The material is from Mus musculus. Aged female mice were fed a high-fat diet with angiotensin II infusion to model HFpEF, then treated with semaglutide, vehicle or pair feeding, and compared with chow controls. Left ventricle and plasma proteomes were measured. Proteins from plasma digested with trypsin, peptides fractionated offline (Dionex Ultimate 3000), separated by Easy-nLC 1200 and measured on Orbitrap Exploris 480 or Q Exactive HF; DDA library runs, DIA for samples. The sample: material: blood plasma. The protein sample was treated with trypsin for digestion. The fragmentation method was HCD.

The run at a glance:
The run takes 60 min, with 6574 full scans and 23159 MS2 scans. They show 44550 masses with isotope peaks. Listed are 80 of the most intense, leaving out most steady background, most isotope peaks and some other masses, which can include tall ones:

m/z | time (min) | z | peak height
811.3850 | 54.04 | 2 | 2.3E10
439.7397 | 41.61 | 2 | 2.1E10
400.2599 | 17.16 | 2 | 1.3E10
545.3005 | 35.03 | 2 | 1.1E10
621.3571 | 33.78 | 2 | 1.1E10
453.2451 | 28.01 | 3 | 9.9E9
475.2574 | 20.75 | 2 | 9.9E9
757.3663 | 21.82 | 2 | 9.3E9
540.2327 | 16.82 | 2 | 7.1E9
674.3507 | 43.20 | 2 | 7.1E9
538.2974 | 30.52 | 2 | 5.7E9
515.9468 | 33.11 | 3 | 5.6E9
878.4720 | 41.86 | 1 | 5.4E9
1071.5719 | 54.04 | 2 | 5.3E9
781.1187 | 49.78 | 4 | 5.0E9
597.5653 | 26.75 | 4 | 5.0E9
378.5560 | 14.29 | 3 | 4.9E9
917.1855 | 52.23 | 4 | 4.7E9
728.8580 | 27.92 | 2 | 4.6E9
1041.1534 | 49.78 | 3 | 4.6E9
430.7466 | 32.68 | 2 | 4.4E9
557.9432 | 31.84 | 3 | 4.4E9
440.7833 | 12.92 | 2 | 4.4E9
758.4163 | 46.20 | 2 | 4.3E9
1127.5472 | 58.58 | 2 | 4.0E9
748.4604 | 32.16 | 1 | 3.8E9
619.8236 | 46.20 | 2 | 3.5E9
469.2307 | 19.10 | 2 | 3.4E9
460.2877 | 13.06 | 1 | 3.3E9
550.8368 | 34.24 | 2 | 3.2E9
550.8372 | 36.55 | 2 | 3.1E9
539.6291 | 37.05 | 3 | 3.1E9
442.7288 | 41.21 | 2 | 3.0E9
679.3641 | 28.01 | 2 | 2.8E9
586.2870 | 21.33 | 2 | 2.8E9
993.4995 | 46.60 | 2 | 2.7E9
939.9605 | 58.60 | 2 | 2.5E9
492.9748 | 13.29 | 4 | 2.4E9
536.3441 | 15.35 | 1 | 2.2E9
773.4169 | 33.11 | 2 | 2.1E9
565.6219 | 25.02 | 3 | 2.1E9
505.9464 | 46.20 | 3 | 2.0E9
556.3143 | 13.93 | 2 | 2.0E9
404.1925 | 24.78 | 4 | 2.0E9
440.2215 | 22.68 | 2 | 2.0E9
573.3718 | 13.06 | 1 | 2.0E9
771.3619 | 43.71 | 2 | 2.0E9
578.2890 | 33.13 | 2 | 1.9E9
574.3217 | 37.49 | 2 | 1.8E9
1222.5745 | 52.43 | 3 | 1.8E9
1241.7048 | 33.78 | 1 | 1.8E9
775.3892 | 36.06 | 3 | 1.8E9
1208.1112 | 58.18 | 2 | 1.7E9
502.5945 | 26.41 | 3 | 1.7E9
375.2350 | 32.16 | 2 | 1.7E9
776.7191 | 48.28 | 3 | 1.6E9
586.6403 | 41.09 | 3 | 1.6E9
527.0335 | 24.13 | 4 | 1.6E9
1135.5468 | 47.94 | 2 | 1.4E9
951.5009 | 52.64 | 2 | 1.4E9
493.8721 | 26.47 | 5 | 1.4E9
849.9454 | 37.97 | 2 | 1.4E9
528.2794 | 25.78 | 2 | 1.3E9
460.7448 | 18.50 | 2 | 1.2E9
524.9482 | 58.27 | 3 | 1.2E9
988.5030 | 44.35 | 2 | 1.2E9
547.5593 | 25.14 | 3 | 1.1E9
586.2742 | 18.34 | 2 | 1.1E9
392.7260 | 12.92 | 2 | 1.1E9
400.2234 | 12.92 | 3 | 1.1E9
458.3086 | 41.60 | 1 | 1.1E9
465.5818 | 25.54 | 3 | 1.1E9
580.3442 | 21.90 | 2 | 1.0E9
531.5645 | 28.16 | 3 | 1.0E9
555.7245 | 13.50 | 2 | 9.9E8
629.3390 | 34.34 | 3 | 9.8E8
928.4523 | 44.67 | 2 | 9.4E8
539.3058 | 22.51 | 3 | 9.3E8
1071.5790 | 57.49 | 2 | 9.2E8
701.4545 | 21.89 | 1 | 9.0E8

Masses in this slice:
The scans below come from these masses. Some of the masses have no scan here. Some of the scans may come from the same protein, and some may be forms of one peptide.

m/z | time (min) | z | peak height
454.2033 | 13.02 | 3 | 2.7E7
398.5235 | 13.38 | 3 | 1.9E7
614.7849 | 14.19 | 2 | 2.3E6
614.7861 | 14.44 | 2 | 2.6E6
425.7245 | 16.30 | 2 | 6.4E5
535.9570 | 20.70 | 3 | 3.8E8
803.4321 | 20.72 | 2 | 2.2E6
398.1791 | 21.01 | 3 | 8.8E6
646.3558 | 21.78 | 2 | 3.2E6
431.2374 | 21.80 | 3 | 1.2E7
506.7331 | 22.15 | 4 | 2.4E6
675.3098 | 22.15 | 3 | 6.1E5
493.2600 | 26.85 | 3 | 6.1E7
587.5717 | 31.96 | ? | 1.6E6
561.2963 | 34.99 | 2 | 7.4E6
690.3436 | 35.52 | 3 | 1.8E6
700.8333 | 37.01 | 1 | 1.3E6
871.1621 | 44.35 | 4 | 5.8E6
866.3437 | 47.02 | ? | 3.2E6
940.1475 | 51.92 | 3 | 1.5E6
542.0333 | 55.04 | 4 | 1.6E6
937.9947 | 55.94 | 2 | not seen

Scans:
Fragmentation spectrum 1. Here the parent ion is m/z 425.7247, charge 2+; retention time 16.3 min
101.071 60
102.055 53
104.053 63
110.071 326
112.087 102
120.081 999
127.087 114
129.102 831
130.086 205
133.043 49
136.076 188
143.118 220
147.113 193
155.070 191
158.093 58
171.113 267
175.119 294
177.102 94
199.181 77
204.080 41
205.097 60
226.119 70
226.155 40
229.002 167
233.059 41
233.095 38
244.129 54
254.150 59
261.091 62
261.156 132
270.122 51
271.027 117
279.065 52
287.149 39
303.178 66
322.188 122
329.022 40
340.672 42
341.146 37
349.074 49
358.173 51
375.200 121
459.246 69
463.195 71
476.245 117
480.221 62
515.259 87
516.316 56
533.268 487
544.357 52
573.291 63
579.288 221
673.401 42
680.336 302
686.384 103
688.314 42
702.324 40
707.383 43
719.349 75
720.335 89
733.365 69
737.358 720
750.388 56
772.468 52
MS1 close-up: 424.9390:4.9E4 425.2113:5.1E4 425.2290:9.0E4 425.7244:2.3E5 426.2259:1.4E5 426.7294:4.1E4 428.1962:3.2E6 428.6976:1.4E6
Marked peaks: 147.11 y1 +K, 261.16 y2 +N, 533.27 y5 +GTN, 680.34 y6 +F, 340.67 y6 2+, 737.36 y7 +G, 171.11 b2 +LG, 375.20 b4 +FG, 129.10 y1-H2O, 130.09 y1-NH3, 244.13 y2-NH3, 358.17 y3-NH3, 515.26 y5-H2O, 719.35 y7-H2O, 720.34 y7-NH3, 143.12 a2, 177.10 GF-CO internal, 205.10 GF internal, 120.08 immonium F
Proposed sequence: LGFGTNNK
Assignment confidence: 99%
Close rivals: -
Protein: Peroxisomal N(1)-acetyl-spermine/spermidine oxidase (Paox, Q8C0L6)

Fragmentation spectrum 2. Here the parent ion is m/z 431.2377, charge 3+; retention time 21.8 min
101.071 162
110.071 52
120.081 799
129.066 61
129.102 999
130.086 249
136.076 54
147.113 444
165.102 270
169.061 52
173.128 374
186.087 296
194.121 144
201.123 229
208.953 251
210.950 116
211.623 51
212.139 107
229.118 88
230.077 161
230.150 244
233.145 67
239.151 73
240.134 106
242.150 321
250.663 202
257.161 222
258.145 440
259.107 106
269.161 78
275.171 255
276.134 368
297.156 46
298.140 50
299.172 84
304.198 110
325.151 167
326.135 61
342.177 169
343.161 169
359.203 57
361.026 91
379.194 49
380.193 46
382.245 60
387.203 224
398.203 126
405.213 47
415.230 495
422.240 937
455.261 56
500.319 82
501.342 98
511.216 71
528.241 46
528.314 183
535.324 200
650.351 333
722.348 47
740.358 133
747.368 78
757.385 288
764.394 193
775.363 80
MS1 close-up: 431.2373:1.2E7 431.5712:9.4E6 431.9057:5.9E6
Marked peaks: 147.11 y1 +K, 275.17 y2 +Q, 422.24 y3 +F, 211.62 y3 2+, 535.32 y4 +I, 650.35 y5 +D, 764.39 y6 +N, 230.15 b2 +TK, 415.23 b4 +GQ, 528.31 b5 +I, 757.39 b7 +ND, 379.19 b7 2+, 129.10 y1-H2O, 130.09 y1-NH3, 257.16 y2-H2O, 258.15 y2-NH3, 405.21 y3-NH3, 747.37 y6-NH3, 212.14 b2-H2O, 269.16 b3-H2O, 398.20 b4-NH3, 740.36 b7-NH3, 500.32 a5, 186.09 GQ internal, 201.12 DI-CO internal, 229.12 DI internal, 230.08 ND internal, 242.15 QI internal, 276.13 FQ internal, 299.17 GQI internal, 343.16 IND internal, 101.07 immonium Q, 120.08 immonium F
Proposed sequence: TKGQINDIFQK
Assignment confidence: 99%
Close rivals: -
Protein: Angiopoietin-related protein 3 (Angptl3, Q9R182)

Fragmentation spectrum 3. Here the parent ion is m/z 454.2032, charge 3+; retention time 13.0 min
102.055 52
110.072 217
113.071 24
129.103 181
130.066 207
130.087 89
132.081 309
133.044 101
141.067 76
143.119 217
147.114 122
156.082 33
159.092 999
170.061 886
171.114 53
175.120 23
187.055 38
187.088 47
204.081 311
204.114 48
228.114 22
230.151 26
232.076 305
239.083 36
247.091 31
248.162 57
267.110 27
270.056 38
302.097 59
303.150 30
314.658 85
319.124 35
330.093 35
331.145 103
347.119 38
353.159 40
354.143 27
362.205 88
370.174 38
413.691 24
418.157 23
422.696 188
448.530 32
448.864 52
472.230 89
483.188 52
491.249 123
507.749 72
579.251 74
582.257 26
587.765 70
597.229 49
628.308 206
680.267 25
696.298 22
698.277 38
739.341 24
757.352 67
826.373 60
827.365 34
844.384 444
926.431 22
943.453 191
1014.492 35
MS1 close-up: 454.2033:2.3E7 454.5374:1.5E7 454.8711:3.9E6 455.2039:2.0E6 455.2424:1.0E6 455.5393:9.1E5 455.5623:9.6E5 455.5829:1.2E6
Marked peaks: 147.11 y1 +K, 248.16 y2 +T, 362.21 y3 +N, 491.25 y4 +E, 628.31 y5 +H, 314.66 y5 2+, 757.35 y6 +E, 844.38 y7 +S, 422.70 y7 2+, 943.45 y8 +V, 472.23 y8 2+, 1014.49 y9 +A, 507.75 y9 2+, 587.77 y10 2+ +C(cam), 347.12 b2 +WC(cam), 418.16 b3 +A, 129.10 y1-H2O, 130.09 y1-NH3, 230.15 y2-H2O, 739.34 y6-H2O, 370.17 y6-H2O 2+, 826.37 y7-H2O, 827.37 y7-NH3, 413.69 y7-H2O 2+, 926.43 y8-NH3, 579.25 y10-NH3 2+, 319.12 a2, 448.53 prec-NH3 3+, 143.12 AV-CO internal, 171.11 AV internal, 204.08 C(cam)A-CO internal, 232.08 C(cam)A internal, 267.11 EH internal, 331.15 C(cam)AV internal, 354.14 SEH internal, 483.19 SEHE internal, 102.06 immonium E, 110.07 immonium H, 133.04 immonium C(cam), 159.09 immonium W, 448.86 prec-NH3 3+ M+1
Proposed sequence: WC(cam)AVSEHENTK
Assignment confidence: 99%
Close rivals: -
Protein: Serotransferrin (Tf, Q921I1)

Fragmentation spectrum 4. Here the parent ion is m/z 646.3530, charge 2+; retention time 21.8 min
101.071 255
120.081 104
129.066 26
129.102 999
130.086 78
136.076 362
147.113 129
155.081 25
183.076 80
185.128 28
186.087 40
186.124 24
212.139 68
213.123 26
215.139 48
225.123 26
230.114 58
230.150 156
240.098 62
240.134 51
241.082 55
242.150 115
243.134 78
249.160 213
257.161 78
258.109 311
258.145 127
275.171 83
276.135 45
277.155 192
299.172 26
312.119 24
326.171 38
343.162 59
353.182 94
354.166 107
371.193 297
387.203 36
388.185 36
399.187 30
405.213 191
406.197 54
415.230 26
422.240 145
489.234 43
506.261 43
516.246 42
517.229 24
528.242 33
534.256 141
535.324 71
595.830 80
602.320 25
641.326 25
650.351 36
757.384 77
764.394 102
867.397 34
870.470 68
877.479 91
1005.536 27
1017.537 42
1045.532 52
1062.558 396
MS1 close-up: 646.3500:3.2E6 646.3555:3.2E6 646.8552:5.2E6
The same neutral mass as scan 2, in a different charge state and at about the same time. Recurring here: scan 2's b4, b7, y1, y2, y3, y4, y5 and y6.
Marked peaks: 147.11 y1 +K, 275.17 y2 +Q, 422.24 y3 +F, 535.32 y4 +I, 650.35 y5 +D, 764.39 y6 +N, 877.48 y7 +I, 1005.54 y8 +Q, 1062.56 y9 +G, 595.83 y10 2+ +K, 230.15 b2 +TK, 415.23 b4 +GQ, 757.38 b7 +IND, 870.47 b8 +I, 1017.54 b9 +F, 129.10 y1-H2O, 130.09 y1-NH3, 257.16 y2-H2O, 258.15 y2-NH3, 405.21 y3-NH3, 1045.53 y9-NH3, 212.14 b2-H2O, 213.12 b2-NH3, 299.17 GQI internal, 343.16 IND internal, 101.07 immonium Q, 120.08 immonium F
Proposed sequence: TKGQINDIFQK
Assignment confidence: 99%
Close rivals: -
Protein: Angiopoietin-related protein 3 (Angptl3, Q9R182)

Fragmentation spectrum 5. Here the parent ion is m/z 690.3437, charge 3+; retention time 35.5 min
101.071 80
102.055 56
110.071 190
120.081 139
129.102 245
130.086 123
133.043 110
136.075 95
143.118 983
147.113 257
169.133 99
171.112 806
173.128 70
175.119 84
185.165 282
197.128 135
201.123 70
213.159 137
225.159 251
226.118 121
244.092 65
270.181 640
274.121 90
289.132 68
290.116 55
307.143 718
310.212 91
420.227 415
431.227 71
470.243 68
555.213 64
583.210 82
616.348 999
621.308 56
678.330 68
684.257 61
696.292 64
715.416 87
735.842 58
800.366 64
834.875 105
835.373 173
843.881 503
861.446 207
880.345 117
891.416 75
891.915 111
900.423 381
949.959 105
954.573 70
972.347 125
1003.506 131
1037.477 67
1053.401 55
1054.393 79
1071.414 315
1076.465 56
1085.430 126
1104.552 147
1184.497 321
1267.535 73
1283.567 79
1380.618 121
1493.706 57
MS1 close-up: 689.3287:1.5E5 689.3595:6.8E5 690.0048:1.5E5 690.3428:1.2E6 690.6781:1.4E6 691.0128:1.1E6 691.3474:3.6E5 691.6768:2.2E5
Marked peaks: 147.11 y1 +K, 307.14 y2 +C(cam), 420.23 y3 +L, 616.35 y5 +PV, 715.42 y6 +V, 1003.51 y8 +C(cam)Q, 1104.55 y9 +T, 621.31 y10 2+ +H, 678.33 y11 2+ +N, 735.84 y12 2+ +D, 800.37 y13 2+ +E, 843.88 y14 2+ +S, 900.42 y15 2+ +L, 949.96 y16 2+ +V, 171.11 b2 +GL, 270.18 b3 +V, 129.10 y1-H2O, 130.09 y1-NH3, 289.13 y2-H2O, 290.12 y2-NH3, 834.88 y14-H2O 2+, 835.37 y14-NH3 2+, 891.42 y15-H2O 2+, 891.92 y15-NH3 2+, 143.12 a2, 169.13 VP-CO internal, 173.13 LS-CO internal, 185.17 LV-CO internal, 197.13 VP internal, 201.12 LS internal, 213.16 LV internal, 274.12 LC(cam) internal, 310.21 PVL internal, 470.24 PVLC(cam) internal, 101.07 immonium Q, 102.06 immonium E, 110.07 immonium H, 133.04 immonium C(cam)
Proposed sequence: GLVLSEDNHTC(cam)QVPVLC(cam)K
Assignment confidence: 99%
Close rivals: -
Protein: Oncoprotein-induced transcript 3 protein (Oit3, Q8R4V5)

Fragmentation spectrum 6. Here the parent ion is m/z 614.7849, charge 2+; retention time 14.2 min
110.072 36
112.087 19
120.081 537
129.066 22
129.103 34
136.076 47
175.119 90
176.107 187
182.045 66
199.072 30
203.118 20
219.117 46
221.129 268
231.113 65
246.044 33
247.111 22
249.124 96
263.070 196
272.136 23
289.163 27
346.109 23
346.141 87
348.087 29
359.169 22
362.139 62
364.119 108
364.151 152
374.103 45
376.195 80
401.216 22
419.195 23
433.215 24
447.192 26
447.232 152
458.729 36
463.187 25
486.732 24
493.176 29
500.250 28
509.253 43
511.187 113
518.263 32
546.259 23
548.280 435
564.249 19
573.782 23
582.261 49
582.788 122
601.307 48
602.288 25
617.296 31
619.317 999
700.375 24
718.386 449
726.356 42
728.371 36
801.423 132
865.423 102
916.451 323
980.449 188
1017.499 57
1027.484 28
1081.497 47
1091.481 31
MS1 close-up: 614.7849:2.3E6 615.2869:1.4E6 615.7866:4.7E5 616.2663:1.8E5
Marked peaks: 175.12 y1 +R, 289.16 y2 +N, 376.20 y3 +S, 447.23 y4 +A, 548.28 y5 +T, 619.32 y6 +A, 718.39 y7 +V, 865.42 y8 +M(ox), 433.22 y8 2+, 980.45 y9 +D, 1081.50 y10 +T, 249.12 b2 +FT, 364.15 b3 +D, 511.19 b4 +M(ox), 272.14 y2-NH3, 359.17 y3-NH3, 601.31 y6-H2O, 602.29 y6-NH3, 700.38 y7-H2O, 801.42 y8-CH4SO, 401.22 y8-CH4SO 2+, 916.45 y9-CH4SO, 1017.50 y10-CH4SO, 231.11 b2-H2O, 346.14 b3-H2O, 447.19 b4-CH4SO, 493.18 b4-H2O, 546.26 b5-CH4SO, 617.30 b6-CH4SO, 221.13 a2, 582.79 prec-CH4SO 2+, 219.12 M(ox)V-CO internal, 247.11 M(ox)V internal, 263.07 DM(ox) internal, 346.11 TDM(ox)-H2O internal, 362.14 DM(ox)V internal, 364.12 TDM(ox) internal, 419.20 M(ox)VAT internal, 463.19 TDM(ox)V internal, 112.09 immonium R-NH3, 120.08 immonium F
Proposed sequence: FTDM(ox)VATASNR
Assignment confidence: 99%
Close rivals: -
Protein: Chitotriosidase-1 (Chit1, Q9D7Q1)

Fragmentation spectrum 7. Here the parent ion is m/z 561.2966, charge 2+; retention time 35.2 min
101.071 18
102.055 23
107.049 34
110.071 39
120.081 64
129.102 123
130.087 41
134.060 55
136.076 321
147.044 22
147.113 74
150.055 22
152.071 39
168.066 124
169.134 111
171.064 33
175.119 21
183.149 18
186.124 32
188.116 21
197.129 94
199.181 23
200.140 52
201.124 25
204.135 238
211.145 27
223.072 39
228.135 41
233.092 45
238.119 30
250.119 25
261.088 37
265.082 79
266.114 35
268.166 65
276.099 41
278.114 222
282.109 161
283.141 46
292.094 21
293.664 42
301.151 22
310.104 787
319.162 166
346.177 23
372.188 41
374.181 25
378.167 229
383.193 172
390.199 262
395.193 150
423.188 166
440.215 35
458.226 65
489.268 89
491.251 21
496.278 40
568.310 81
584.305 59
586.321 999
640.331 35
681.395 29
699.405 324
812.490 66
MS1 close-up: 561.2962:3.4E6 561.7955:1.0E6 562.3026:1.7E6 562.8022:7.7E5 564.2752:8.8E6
Marked peaks: nothing assigned
Proposed sequence: none found

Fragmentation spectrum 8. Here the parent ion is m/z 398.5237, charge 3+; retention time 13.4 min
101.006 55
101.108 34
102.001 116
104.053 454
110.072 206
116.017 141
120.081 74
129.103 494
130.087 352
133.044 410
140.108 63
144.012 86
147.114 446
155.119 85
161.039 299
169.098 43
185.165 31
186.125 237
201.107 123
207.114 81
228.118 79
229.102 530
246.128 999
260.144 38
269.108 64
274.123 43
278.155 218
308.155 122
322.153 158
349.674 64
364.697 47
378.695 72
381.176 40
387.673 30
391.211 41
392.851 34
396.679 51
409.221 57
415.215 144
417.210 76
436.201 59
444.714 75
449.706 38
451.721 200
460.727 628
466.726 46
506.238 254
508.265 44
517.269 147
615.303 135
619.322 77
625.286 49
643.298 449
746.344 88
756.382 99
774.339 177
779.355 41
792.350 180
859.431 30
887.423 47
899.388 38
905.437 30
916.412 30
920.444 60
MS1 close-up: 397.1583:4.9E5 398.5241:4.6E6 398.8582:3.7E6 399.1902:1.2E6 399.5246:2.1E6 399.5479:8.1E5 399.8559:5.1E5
Marked peaks: 147.11 y1 +K, 278.16 y2 +M, 415.22 y3 +H, 417.21 y6 2+ +FRD, 920.44 y7 +S, 460.73 y7 2+, 517.27 y8 2+ +I, 274.12 b2 +C(cam)I, 779.36 b6, 916.41 b7 +H, 129.10 y1-H2O, 130.09 y1-NH3, 260.14 y2-H2O, 451.72 y7-H2O 2+, 508.27 y8-H2O 2+, 381.18 b6-H2O 2+, 899.39 b7-NH3, 449.71 b7-H2O 2+, 133.04 a1, 246.13 a2, 392.85 prec-NH3 3+, 269.11 HM internal, 391.21 SFR internal, 506.24 SFRD internal, 101.11 immonium K, 104.05 immonium M, 110.07 immonium H, 120.08 immonium F
Proposed sequence: C(cam)ISFRDHMK
Assignment confidence: 99%
Close rivals: -
Protein: Serotransferrin (Tf, Q921I1)

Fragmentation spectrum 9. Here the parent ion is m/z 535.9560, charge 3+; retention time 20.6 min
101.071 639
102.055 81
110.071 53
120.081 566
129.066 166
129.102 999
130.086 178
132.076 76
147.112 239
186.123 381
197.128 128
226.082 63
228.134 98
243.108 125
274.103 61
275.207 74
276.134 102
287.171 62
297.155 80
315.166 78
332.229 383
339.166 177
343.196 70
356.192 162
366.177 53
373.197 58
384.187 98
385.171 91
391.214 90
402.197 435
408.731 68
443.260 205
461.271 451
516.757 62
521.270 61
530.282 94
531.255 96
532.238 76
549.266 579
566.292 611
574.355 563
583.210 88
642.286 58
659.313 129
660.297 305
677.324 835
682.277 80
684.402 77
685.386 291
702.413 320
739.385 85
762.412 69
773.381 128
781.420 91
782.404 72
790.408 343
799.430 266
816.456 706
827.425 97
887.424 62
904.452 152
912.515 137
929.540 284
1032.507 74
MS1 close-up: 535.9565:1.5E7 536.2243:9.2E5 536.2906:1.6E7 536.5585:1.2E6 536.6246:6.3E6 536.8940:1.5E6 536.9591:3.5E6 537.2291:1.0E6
Marked peaks: 147.11 y1 +K, 275.21 y2 +K, 332.23 y3 +G, 461.27 y4 +E, 574.36 y5 +L, 702.41 y6 +Q, 816.46 y7 +N, 408.73 y7 2+, 929.54 y8 +L, 739.39 y13 2+, 186.12 b2 +KG, 287.17 b3 +T, 402.20 b4 +D, 549.27 b5 +F, 677.32 b6 +Q, 339.17 b6 2+, 790.41 b7 +L, 904.45 b8 +N, 1032.51 b9 +Q, 516.76 b9 2+, 129.10 y1-H2O, 130.09 y1-NH3, 443.26 y4-H2O, 684.40 y6-H2O, 685.39 y6-NH3, 343.20 y6-NH3 2+, 799.43 y7-NH3, 912.52 y8-NH3, 384.19 b4-H2O, 385.17 b4-NH3, 531.26 b5-H2O, 532.24 b5-NH3, 659.31 b6-H2O, 660.30 b6-NH3, 773.38 b7-NH3, 887.42 b8-NH3, 521.27 a5, 762.41 a7, 530.28 prec-NH3 3+, 228.13 LN internal, 243.11 NQ internal, 274.10 GTD internal, 276.13 FQ internal, 297.16 EGK-H2O internal, 315.17 EGK internal, 356.19 QLN internal, 101.07 immonium Q, 102.06 immonium E, 120.08 immonium F
Proposed sequence: KGTDFQLNQLEGKK
Assignment confidence: 99%
Close rivals: -
Protein: Serotransferrin (Tf, Q921I1)

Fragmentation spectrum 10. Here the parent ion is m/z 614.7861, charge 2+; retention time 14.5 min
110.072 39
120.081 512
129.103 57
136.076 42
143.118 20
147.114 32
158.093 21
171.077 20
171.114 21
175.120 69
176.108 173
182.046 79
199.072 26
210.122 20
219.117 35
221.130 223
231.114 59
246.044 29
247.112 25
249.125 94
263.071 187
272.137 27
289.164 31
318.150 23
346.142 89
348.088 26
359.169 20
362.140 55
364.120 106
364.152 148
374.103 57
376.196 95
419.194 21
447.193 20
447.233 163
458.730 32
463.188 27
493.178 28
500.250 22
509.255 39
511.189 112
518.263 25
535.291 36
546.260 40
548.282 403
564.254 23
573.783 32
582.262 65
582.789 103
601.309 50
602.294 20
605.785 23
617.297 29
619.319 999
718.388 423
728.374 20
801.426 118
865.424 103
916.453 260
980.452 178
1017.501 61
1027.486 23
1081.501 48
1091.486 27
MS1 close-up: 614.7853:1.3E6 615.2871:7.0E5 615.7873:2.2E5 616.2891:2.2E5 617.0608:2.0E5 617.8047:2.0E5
Same precursor as scan 6 and at about the same time. The peaks in common include scan 6's y3, y4, y5, y6, y7, y8, y9 and y10.
Marked peaks: 175.12 y1 +R, 289.16 y2 +N, 376.20 y3 +S, 447.23 y4 +A, 548.28 y5 +T, 619.32 y6 +A, 718.39 y7 +V, 865.42 y8 +M(ox), 980.45 y9 +D, 1081.50 y10 +T, 249.13 b2 +FT, 364.15 b3 +D, 511.19 b4 +M(ox), 158.09 y1-NH3, 272.14 y2-NH3, 359.17 y3-NH3, 601.31 y6-H2O, 602.29 y6-NH3, 801.43 y8-CH4SO, 916.45 y9-CH4SO, 1017.50 y10-CH4SO, 231.11 b2-H2O, 346.14 b3-H2O, 447.19 b4-CH4SO, 493.18 b4-H2O, 546.26 b5-CH4SO, 617.30 b6-CH4SO, 221.13 a2, 582.79 prec-CH4SO 2+, 605.79 prec-H2O 2+, 143.12 VA-CO internal, 171.11 VA internal, 219.12 M(ox)V-CO internal, 247.11 M(ox)V internal, 263.07 DM(ox) internal, 318.15 M(ox)VA internal, 362.14 DM(ox)V internal, 364.12 TDM(ox) internal, 463.19 TDM(ox)V internal, 120.08 immonium F
Proposed sequence: FTDM(ox)VATASNR
Assignment confidence: 99%
Close rivals: -
Protein: Chitotriosidase-1 (Chit1, Q9D7Q1)

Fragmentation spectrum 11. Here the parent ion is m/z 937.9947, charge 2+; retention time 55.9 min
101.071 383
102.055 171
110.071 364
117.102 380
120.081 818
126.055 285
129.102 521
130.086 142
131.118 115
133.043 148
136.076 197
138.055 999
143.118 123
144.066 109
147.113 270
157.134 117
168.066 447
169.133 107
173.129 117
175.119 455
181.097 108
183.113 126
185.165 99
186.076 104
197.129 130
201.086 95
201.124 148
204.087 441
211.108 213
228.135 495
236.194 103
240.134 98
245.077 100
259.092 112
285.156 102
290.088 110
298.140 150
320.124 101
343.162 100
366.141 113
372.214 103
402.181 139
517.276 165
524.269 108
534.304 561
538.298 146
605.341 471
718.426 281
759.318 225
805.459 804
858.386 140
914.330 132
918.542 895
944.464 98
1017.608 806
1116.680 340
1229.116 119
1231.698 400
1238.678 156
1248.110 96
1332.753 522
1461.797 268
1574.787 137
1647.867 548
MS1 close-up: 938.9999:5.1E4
Marked peaks: 175.12 y1 +R, 534.30 y4 +PYV, 605.34 y5 +A, 718.43 y6 +L, 805.46 y7 +S, 918.54 y8 +L, 1017.61 y9 +V, 1116.68 y10 +V, 1231.70 y11 +D, 1332.75 y12 +T, 1461.80 y13 +E, 1647.87 y15 +GE, 228.14 b2 +VQ, 285.16 b3 +G, 759.32 b7, 858.39 b8 +V, 517.28 y4-NH3, 211.11 b2-NH3, 173.13 LS-CO internal, 183.11 LS-H2O internal, 201.12 LS internal, 259.09 EE internal, 101.07 immonium Q, 102.06 immonium E, 136.08 immonium Y
Proposed sequence: VQGEETDVVLSLAPYVR
Assignment confidence: 99%
Close rivals: -
Protein: Neural cell adhesion molecule L1-like protein (Chl1, P70232)

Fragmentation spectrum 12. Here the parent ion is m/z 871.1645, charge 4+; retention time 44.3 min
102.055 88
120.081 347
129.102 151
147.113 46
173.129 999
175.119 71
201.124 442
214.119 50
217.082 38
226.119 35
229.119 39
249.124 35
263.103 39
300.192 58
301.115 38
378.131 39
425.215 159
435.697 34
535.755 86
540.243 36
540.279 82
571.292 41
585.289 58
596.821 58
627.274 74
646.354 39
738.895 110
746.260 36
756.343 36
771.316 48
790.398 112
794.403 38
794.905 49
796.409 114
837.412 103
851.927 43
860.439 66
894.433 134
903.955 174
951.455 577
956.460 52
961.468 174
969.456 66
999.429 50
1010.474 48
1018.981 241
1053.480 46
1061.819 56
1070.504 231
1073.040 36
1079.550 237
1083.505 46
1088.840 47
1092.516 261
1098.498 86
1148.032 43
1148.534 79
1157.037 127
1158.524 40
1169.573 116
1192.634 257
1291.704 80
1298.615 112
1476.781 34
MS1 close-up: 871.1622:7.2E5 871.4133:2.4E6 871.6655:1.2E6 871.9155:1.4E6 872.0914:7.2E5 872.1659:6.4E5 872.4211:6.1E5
Marked peaks: 175.12 y1 +R, 425.22 y3 +SY, 540.24 y4 +D, 627.27 y5 +S, 837.41 y7 +PL, 894.43 y8 +G, 951.46 y9 +G, 1079.55 y10 +K, 540.28 y10 2+, 1192.63 y11 +L, 596.82 y11 2+, 1291.70 y12 +V, 646.35 y12 2+, 1476.78 y14 +NA, 738.90 y14 2+, 796.41 y15 2+ +D, 860.44 y16 2+ +Q, 903.96 y17 2+ +S, 961.47 y18 2+ +D, 1018.98 y19 2+ +D, 1092.52 y20 2+ +F, 1157.04 y21 2+ +E, 201.12 b2 +SI, 300.19 b3 +V, 956.46 b9, 1070.50 b10 +N, 535.76 b10 2+, 1169.57 b11 +V, 1298.62 b12 +E, 851.93 y16-NH3 2+, 1010.47 y19-NH3 2+, 1083.51 y20-H2O 2+, 1148.03 y21-H2O 2+, 1148.53 y21-NH3 2+, 1053.48 b10-NH3, 173.13 a2, 214.12 VN internal, 229.12 VE internal, 263.10 FD internal, 301.12 DNA internal, 378.13 FDD internal, 102.06 immonium E, 120.08 immonium F
Proposed sequence: SIVNNGHSFNVEFDDSQDNAVLKGGPLSDSYR
Assignment confidence: 99%
Close rivals: -
Protein: Carbonic anhydrase 2 (Ca2, P00920)

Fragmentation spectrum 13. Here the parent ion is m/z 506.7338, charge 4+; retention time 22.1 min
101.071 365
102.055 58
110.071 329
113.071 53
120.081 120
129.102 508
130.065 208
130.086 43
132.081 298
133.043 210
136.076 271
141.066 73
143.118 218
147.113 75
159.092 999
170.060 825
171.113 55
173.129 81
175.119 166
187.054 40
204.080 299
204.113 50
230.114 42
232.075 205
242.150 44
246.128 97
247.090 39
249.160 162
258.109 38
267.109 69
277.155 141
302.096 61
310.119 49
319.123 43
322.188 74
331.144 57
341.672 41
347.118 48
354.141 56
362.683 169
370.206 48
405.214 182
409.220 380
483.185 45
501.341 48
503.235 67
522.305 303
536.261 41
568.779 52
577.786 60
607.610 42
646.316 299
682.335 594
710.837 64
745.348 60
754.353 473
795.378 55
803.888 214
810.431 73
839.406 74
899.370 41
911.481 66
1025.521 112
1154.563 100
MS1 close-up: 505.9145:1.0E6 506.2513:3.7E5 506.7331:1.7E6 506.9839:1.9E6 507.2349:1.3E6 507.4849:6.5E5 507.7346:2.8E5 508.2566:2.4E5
Relative to scan 3, this peptide measures about 663.32 Da heavier. Recurring here: scan 3's b2. Shifted by that mass, divided by the ion's charge: that scan's y1 to 810.43 (y6 here), y2 to 911.48 (y7 here), y3 to 1025.52 (y8 here), y4 to 1154.56 (y9 here), y5 2+ to 646.32 (y10 2+ here).
Marked peaks: 175.12 y1 +R, 322.19 y2 +F, 409.22 y3 +S, 522.31 y4 +I, 682.34 y5 +C(cam), 341.67 y5 2+, 810.43 y6 +K, 911.48 y7 +T, 1025.52 y8 +N, 1154.56 y9 +E, 577.79 y9 2+, 646.32 y10 2+ +H, 710.84 y11 2+ +E, 754.35 y12 2+ +S, 503.24 y12 3+, 803.89 y13 2+ +V, 536.26 y13 3+, 839.41 y14 2+ +A, 347.12 b2 +WC(cam), 568.78 y9-H2O 2+, 745.35 y12-H2O 2+, 795.38 y13-NH3 2+, 319.12 a2, 143.12 AV-CO internal, 171.11 AV internal, 204.08 C(cam)A-CO internal, 232.08 C(cam)A internal, 267.11 EH internal, 331.14 C(cam)AV internal, 354.14 SEH internal, 483.19 SEHE internal, 102.06 immonium E, 110.07 immonium H, 120.08 immonium F, 133.04 immonium C(cam), 159.09 immonium W
Proposed sequence: WC(cam)AVSEHENTKC(cam)ISFR
Assignment confidence: 99%
Close rivals: -
Protein: Serotransferrin (Tf, Q921I1)

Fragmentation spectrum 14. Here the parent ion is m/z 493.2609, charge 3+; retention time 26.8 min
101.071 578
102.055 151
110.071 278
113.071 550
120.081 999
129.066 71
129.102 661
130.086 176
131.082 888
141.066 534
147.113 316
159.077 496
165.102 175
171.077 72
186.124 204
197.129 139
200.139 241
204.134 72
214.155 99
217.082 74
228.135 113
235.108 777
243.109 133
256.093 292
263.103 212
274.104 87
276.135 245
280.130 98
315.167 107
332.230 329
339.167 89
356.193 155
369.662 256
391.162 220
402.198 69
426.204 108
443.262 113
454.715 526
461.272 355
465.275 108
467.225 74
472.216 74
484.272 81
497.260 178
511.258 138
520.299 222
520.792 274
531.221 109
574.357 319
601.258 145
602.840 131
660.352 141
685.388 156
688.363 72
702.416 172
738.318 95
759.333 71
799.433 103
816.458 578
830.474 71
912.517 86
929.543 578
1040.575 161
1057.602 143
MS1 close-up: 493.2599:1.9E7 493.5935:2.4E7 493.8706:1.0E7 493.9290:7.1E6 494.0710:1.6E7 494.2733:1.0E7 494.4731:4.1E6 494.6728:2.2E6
Relative to scan 9, this peptide measures about 128.09 Da lighter. The peaks in common include scan 9's y1, y3, y4, y5, y6, y7 and y8. Shifted by that mass: that scan's b4 to 274.10 (b3 here).
Marked peaks: 147.11 y1 +K, 332.23 y3 +GK, 461.27 y4 +E, 574.36 y5 +L, 702.42 y6 +Q, 816.46 y7 +N, 929.54 y8 +L, 465.28 y8 2+, 1057.60 y9 +Q, 602.84 y10 2+ +F, 660.35 y11 2+ +D, 159.08 b2 +GT, 274.10 b3 +D, 129.10 y1-H2O, 130.09 y1-NH3, 443.26 y4-H2O, 685.39 y6-NH3, 799.43 y7-NH3, 912.52 y8-NH3, 1040.58 y9-NH3, 520.30 y9-H2O 2+, 520.79 y9-NH3 2+, 141.07 b2-H2O, 256.09 b3-H2O, 531.22 b5-H2O, 759.33 b7-NH3, 131.08 a2, 186.12 GK internal, 200.14 LN-CO internal, 217.08 TD internal, 228.14 LN internal, 235.11 DF-CO internal, 243.11 NQ internal, 263.10 DF internal, 276.14 FQ internal, 315.17 EGK internal, 356.19 QLN internal, 391.16 DFQ internal, 101.07 immonium Q, 102.06 immonium E, 120.08 immonium F
Proposed sequence: GTDFQLNQLEGKK
Assignment confidence: 98%
Close rivals: -
Protein: Serotransferrin (Tf, Q921I1)
Likely co-fragmented peptide: RAEDEHLGILGPPIHANVGDKVK (5+, m/z 493.87): 472.22 b4, 601.26 b5, 738.32 b6, 830.47 y8

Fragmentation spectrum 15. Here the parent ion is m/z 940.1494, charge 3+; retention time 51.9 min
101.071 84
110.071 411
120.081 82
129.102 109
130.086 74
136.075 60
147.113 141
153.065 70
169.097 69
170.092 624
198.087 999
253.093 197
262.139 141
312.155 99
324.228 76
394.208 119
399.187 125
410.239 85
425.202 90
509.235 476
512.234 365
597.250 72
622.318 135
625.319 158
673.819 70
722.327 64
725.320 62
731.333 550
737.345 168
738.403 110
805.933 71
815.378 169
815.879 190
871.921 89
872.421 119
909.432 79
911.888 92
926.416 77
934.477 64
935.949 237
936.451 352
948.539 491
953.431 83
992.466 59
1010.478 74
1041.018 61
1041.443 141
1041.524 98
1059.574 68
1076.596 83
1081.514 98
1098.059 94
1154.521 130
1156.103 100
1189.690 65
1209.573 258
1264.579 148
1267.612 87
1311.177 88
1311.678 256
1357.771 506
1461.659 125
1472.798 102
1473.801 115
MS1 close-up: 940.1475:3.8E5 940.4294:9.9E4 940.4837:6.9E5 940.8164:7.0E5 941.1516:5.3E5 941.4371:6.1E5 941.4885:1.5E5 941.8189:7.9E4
Marked peaks: 147.11 y1 +K, 262.14 y2 +D, 425.20 y3 +Y, 512.23 y4 +S, 625.32 y5 +I, 738.40 y6 +L, 948.54 y8 +PL, 1076.60 y9 +Q, 1189.69 y10 +L, 1357.77 y12 +PA, 1472.80 y13 +D, 1311.18 y24 2+, 198.09 b2 +QS(-h2o), 394.21 b4 +PV, 509.24 b5 +D, 622.32 b6 +I, 737.35 b7 +D, 909.43 b9 +TA, 1010.48 b10 +T, 1081.51 b11 +A, 1209.57 b12 +Q, 673.82 b13 2+ +H, 1461.66 b14 +D, 731.33 b14 2+, 815.38 b16 2+ +PA, 871.92 b17 2+ +L, 935.95 b18 2+ +Q, 1041.02 b20 2+ +PL, 129.10 y1-H2O, 130.09 y1-NH3, 1059.57 y9-NH3, 992.47 b10-H2O, 722.33 b14-H2O 2+, 101.07 a1, 170.09 a2, 934.48 prec-NH3 3+, 169.10 PA internal, 253.09 HD internal, 312.16 PVD internal, 324.23 PLL internal, 410.24 PALQ internal, 110.07 immonium H, 136.08 immonium Y, 815.88 b16 2+ M+1, 872.42 b17 2+ M+1, 936.45 b18 2+ M+1, 1041.52 b20 2+ M+1, 1311.68 y24 2+ M+1, 1473.80 y13 M+1
Proposed sequence: QS(-h2o)PVDIDTATAQHDPALQPLLISYDK
Assignment confidence: 25%
Close rivals: QSPVDID(-h2o)TATAQHDPALQPLLISYDK, 15%; QSPVDIDTAT(-h2o)AQHDPALQPLLISYDK, 15%; QSPVD(-h2o)IDTATAQHDPALQPLLISYDK, 15%
Protein: Carbonic anhydrase 2 (Ca2, P00920), if the peptide is right

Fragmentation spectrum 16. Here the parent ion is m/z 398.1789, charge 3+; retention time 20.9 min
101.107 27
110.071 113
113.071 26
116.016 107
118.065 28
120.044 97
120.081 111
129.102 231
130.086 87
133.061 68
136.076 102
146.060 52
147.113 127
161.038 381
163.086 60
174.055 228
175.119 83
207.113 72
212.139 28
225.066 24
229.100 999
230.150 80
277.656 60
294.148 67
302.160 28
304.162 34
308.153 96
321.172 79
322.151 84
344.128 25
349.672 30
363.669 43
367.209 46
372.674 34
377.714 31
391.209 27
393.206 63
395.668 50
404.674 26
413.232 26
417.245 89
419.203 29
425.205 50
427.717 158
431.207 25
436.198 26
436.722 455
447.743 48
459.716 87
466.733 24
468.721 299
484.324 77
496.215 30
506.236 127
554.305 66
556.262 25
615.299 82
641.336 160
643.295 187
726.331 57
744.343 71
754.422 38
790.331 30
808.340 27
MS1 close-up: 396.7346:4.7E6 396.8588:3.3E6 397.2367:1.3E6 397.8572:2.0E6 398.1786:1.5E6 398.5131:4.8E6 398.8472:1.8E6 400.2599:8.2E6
Marked peaks: 147.11 y1 +K, 294.15 y2 +M(ox), 431.21 y3 +H, 425.21 y6 2+ +FRD, 468.72 y7 2+ +S, 344.13 b3 +C(pyrocam)IS, 129.10 y1-H2O, 130.09 y1-NH3, 230.15 y2-CH4SO, 367.21 y3-CH4SO, 393.21 y6-CH4SO 2+, 436.72 y7-CH4SO 2+, 459.72 y7-H2O 2+, 116.02 a1, 229.10 a2, 391.21 SFR internal, 419.20 FRD internal, 506.24 SFRD internal, 556.26 FRDH internal, 101.11 immonium K, 110.07 immonium H, 120.08 immonium F
Proposed sequence: C(pyrocam)ISFRDHM(ox)K
Assignment confidence: 60%
Close rivals: -
Protein: Serotransferrin (Tf, Q921I1), if the peptide is right

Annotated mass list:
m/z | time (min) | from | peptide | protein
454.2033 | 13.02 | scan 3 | WC(cam)AVSEHENTK | Tf
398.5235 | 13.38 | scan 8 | C(cam)ISFRDHMK | Tf
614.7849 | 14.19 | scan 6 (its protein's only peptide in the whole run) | FTDM(ox)VATASNR | Chit1 (rests on one peptide)
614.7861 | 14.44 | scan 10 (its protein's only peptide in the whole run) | FTDM(ox)VATASNR | Chit1 (rests on one peptide)
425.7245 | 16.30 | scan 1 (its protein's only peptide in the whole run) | LGFGTNNK | Paox (rests on one peptide)
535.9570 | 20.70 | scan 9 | KGTDFQLNQLEGKK | Tf
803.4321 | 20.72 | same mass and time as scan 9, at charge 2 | KGTDFQLNQLEGKK | Tf
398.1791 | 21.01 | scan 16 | C(pyrocam)ISFRDHM(ox)K (uncertain) | Tf, if the peptide is right
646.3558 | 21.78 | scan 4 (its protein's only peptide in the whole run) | TKGQINDIFQK | Angptl3 (rests on one peptide)
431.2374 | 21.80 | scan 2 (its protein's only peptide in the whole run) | TKGQINDIFQK | Angptl3 (rests on one peptide)
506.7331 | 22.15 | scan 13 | WC(cam)AVSEHENTKC(cam)ISFR | Tf
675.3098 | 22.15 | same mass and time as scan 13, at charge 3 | WC(cam)AVSEHENTKC(cam)ISFR | Tf
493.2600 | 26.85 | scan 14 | GTDFQLNQLEGKK | Tf
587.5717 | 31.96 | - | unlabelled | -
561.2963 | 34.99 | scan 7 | unlabelled | -
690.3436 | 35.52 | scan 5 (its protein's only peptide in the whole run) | GLVLSEDNHTC(cam)QVPVLC(cam)K | Oit3 (rests on one peptide)
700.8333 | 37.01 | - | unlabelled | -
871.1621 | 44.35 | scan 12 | SIVNNGHSFNVEFDDSQDNAVLKGGPLSDSYR | Ca2
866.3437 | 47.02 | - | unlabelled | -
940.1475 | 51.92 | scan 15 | QS(-h2o)PVDIDTATAQHDPALQPLLISYDK (only a guess) | Ca2, if the peptide is right
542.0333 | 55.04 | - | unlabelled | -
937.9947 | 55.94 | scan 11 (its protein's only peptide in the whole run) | VQGEETDVVLSLAPYVR | Chl1 (rests on one peptide)

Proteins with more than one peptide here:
- Scans 3, 8, 9, 13 and 14: 5 peptides of Serotransferrin (Tf, Q921I1). These scans cover residues 27-46 and 122-135 of its 697 residues. Scan 16 may belong here too.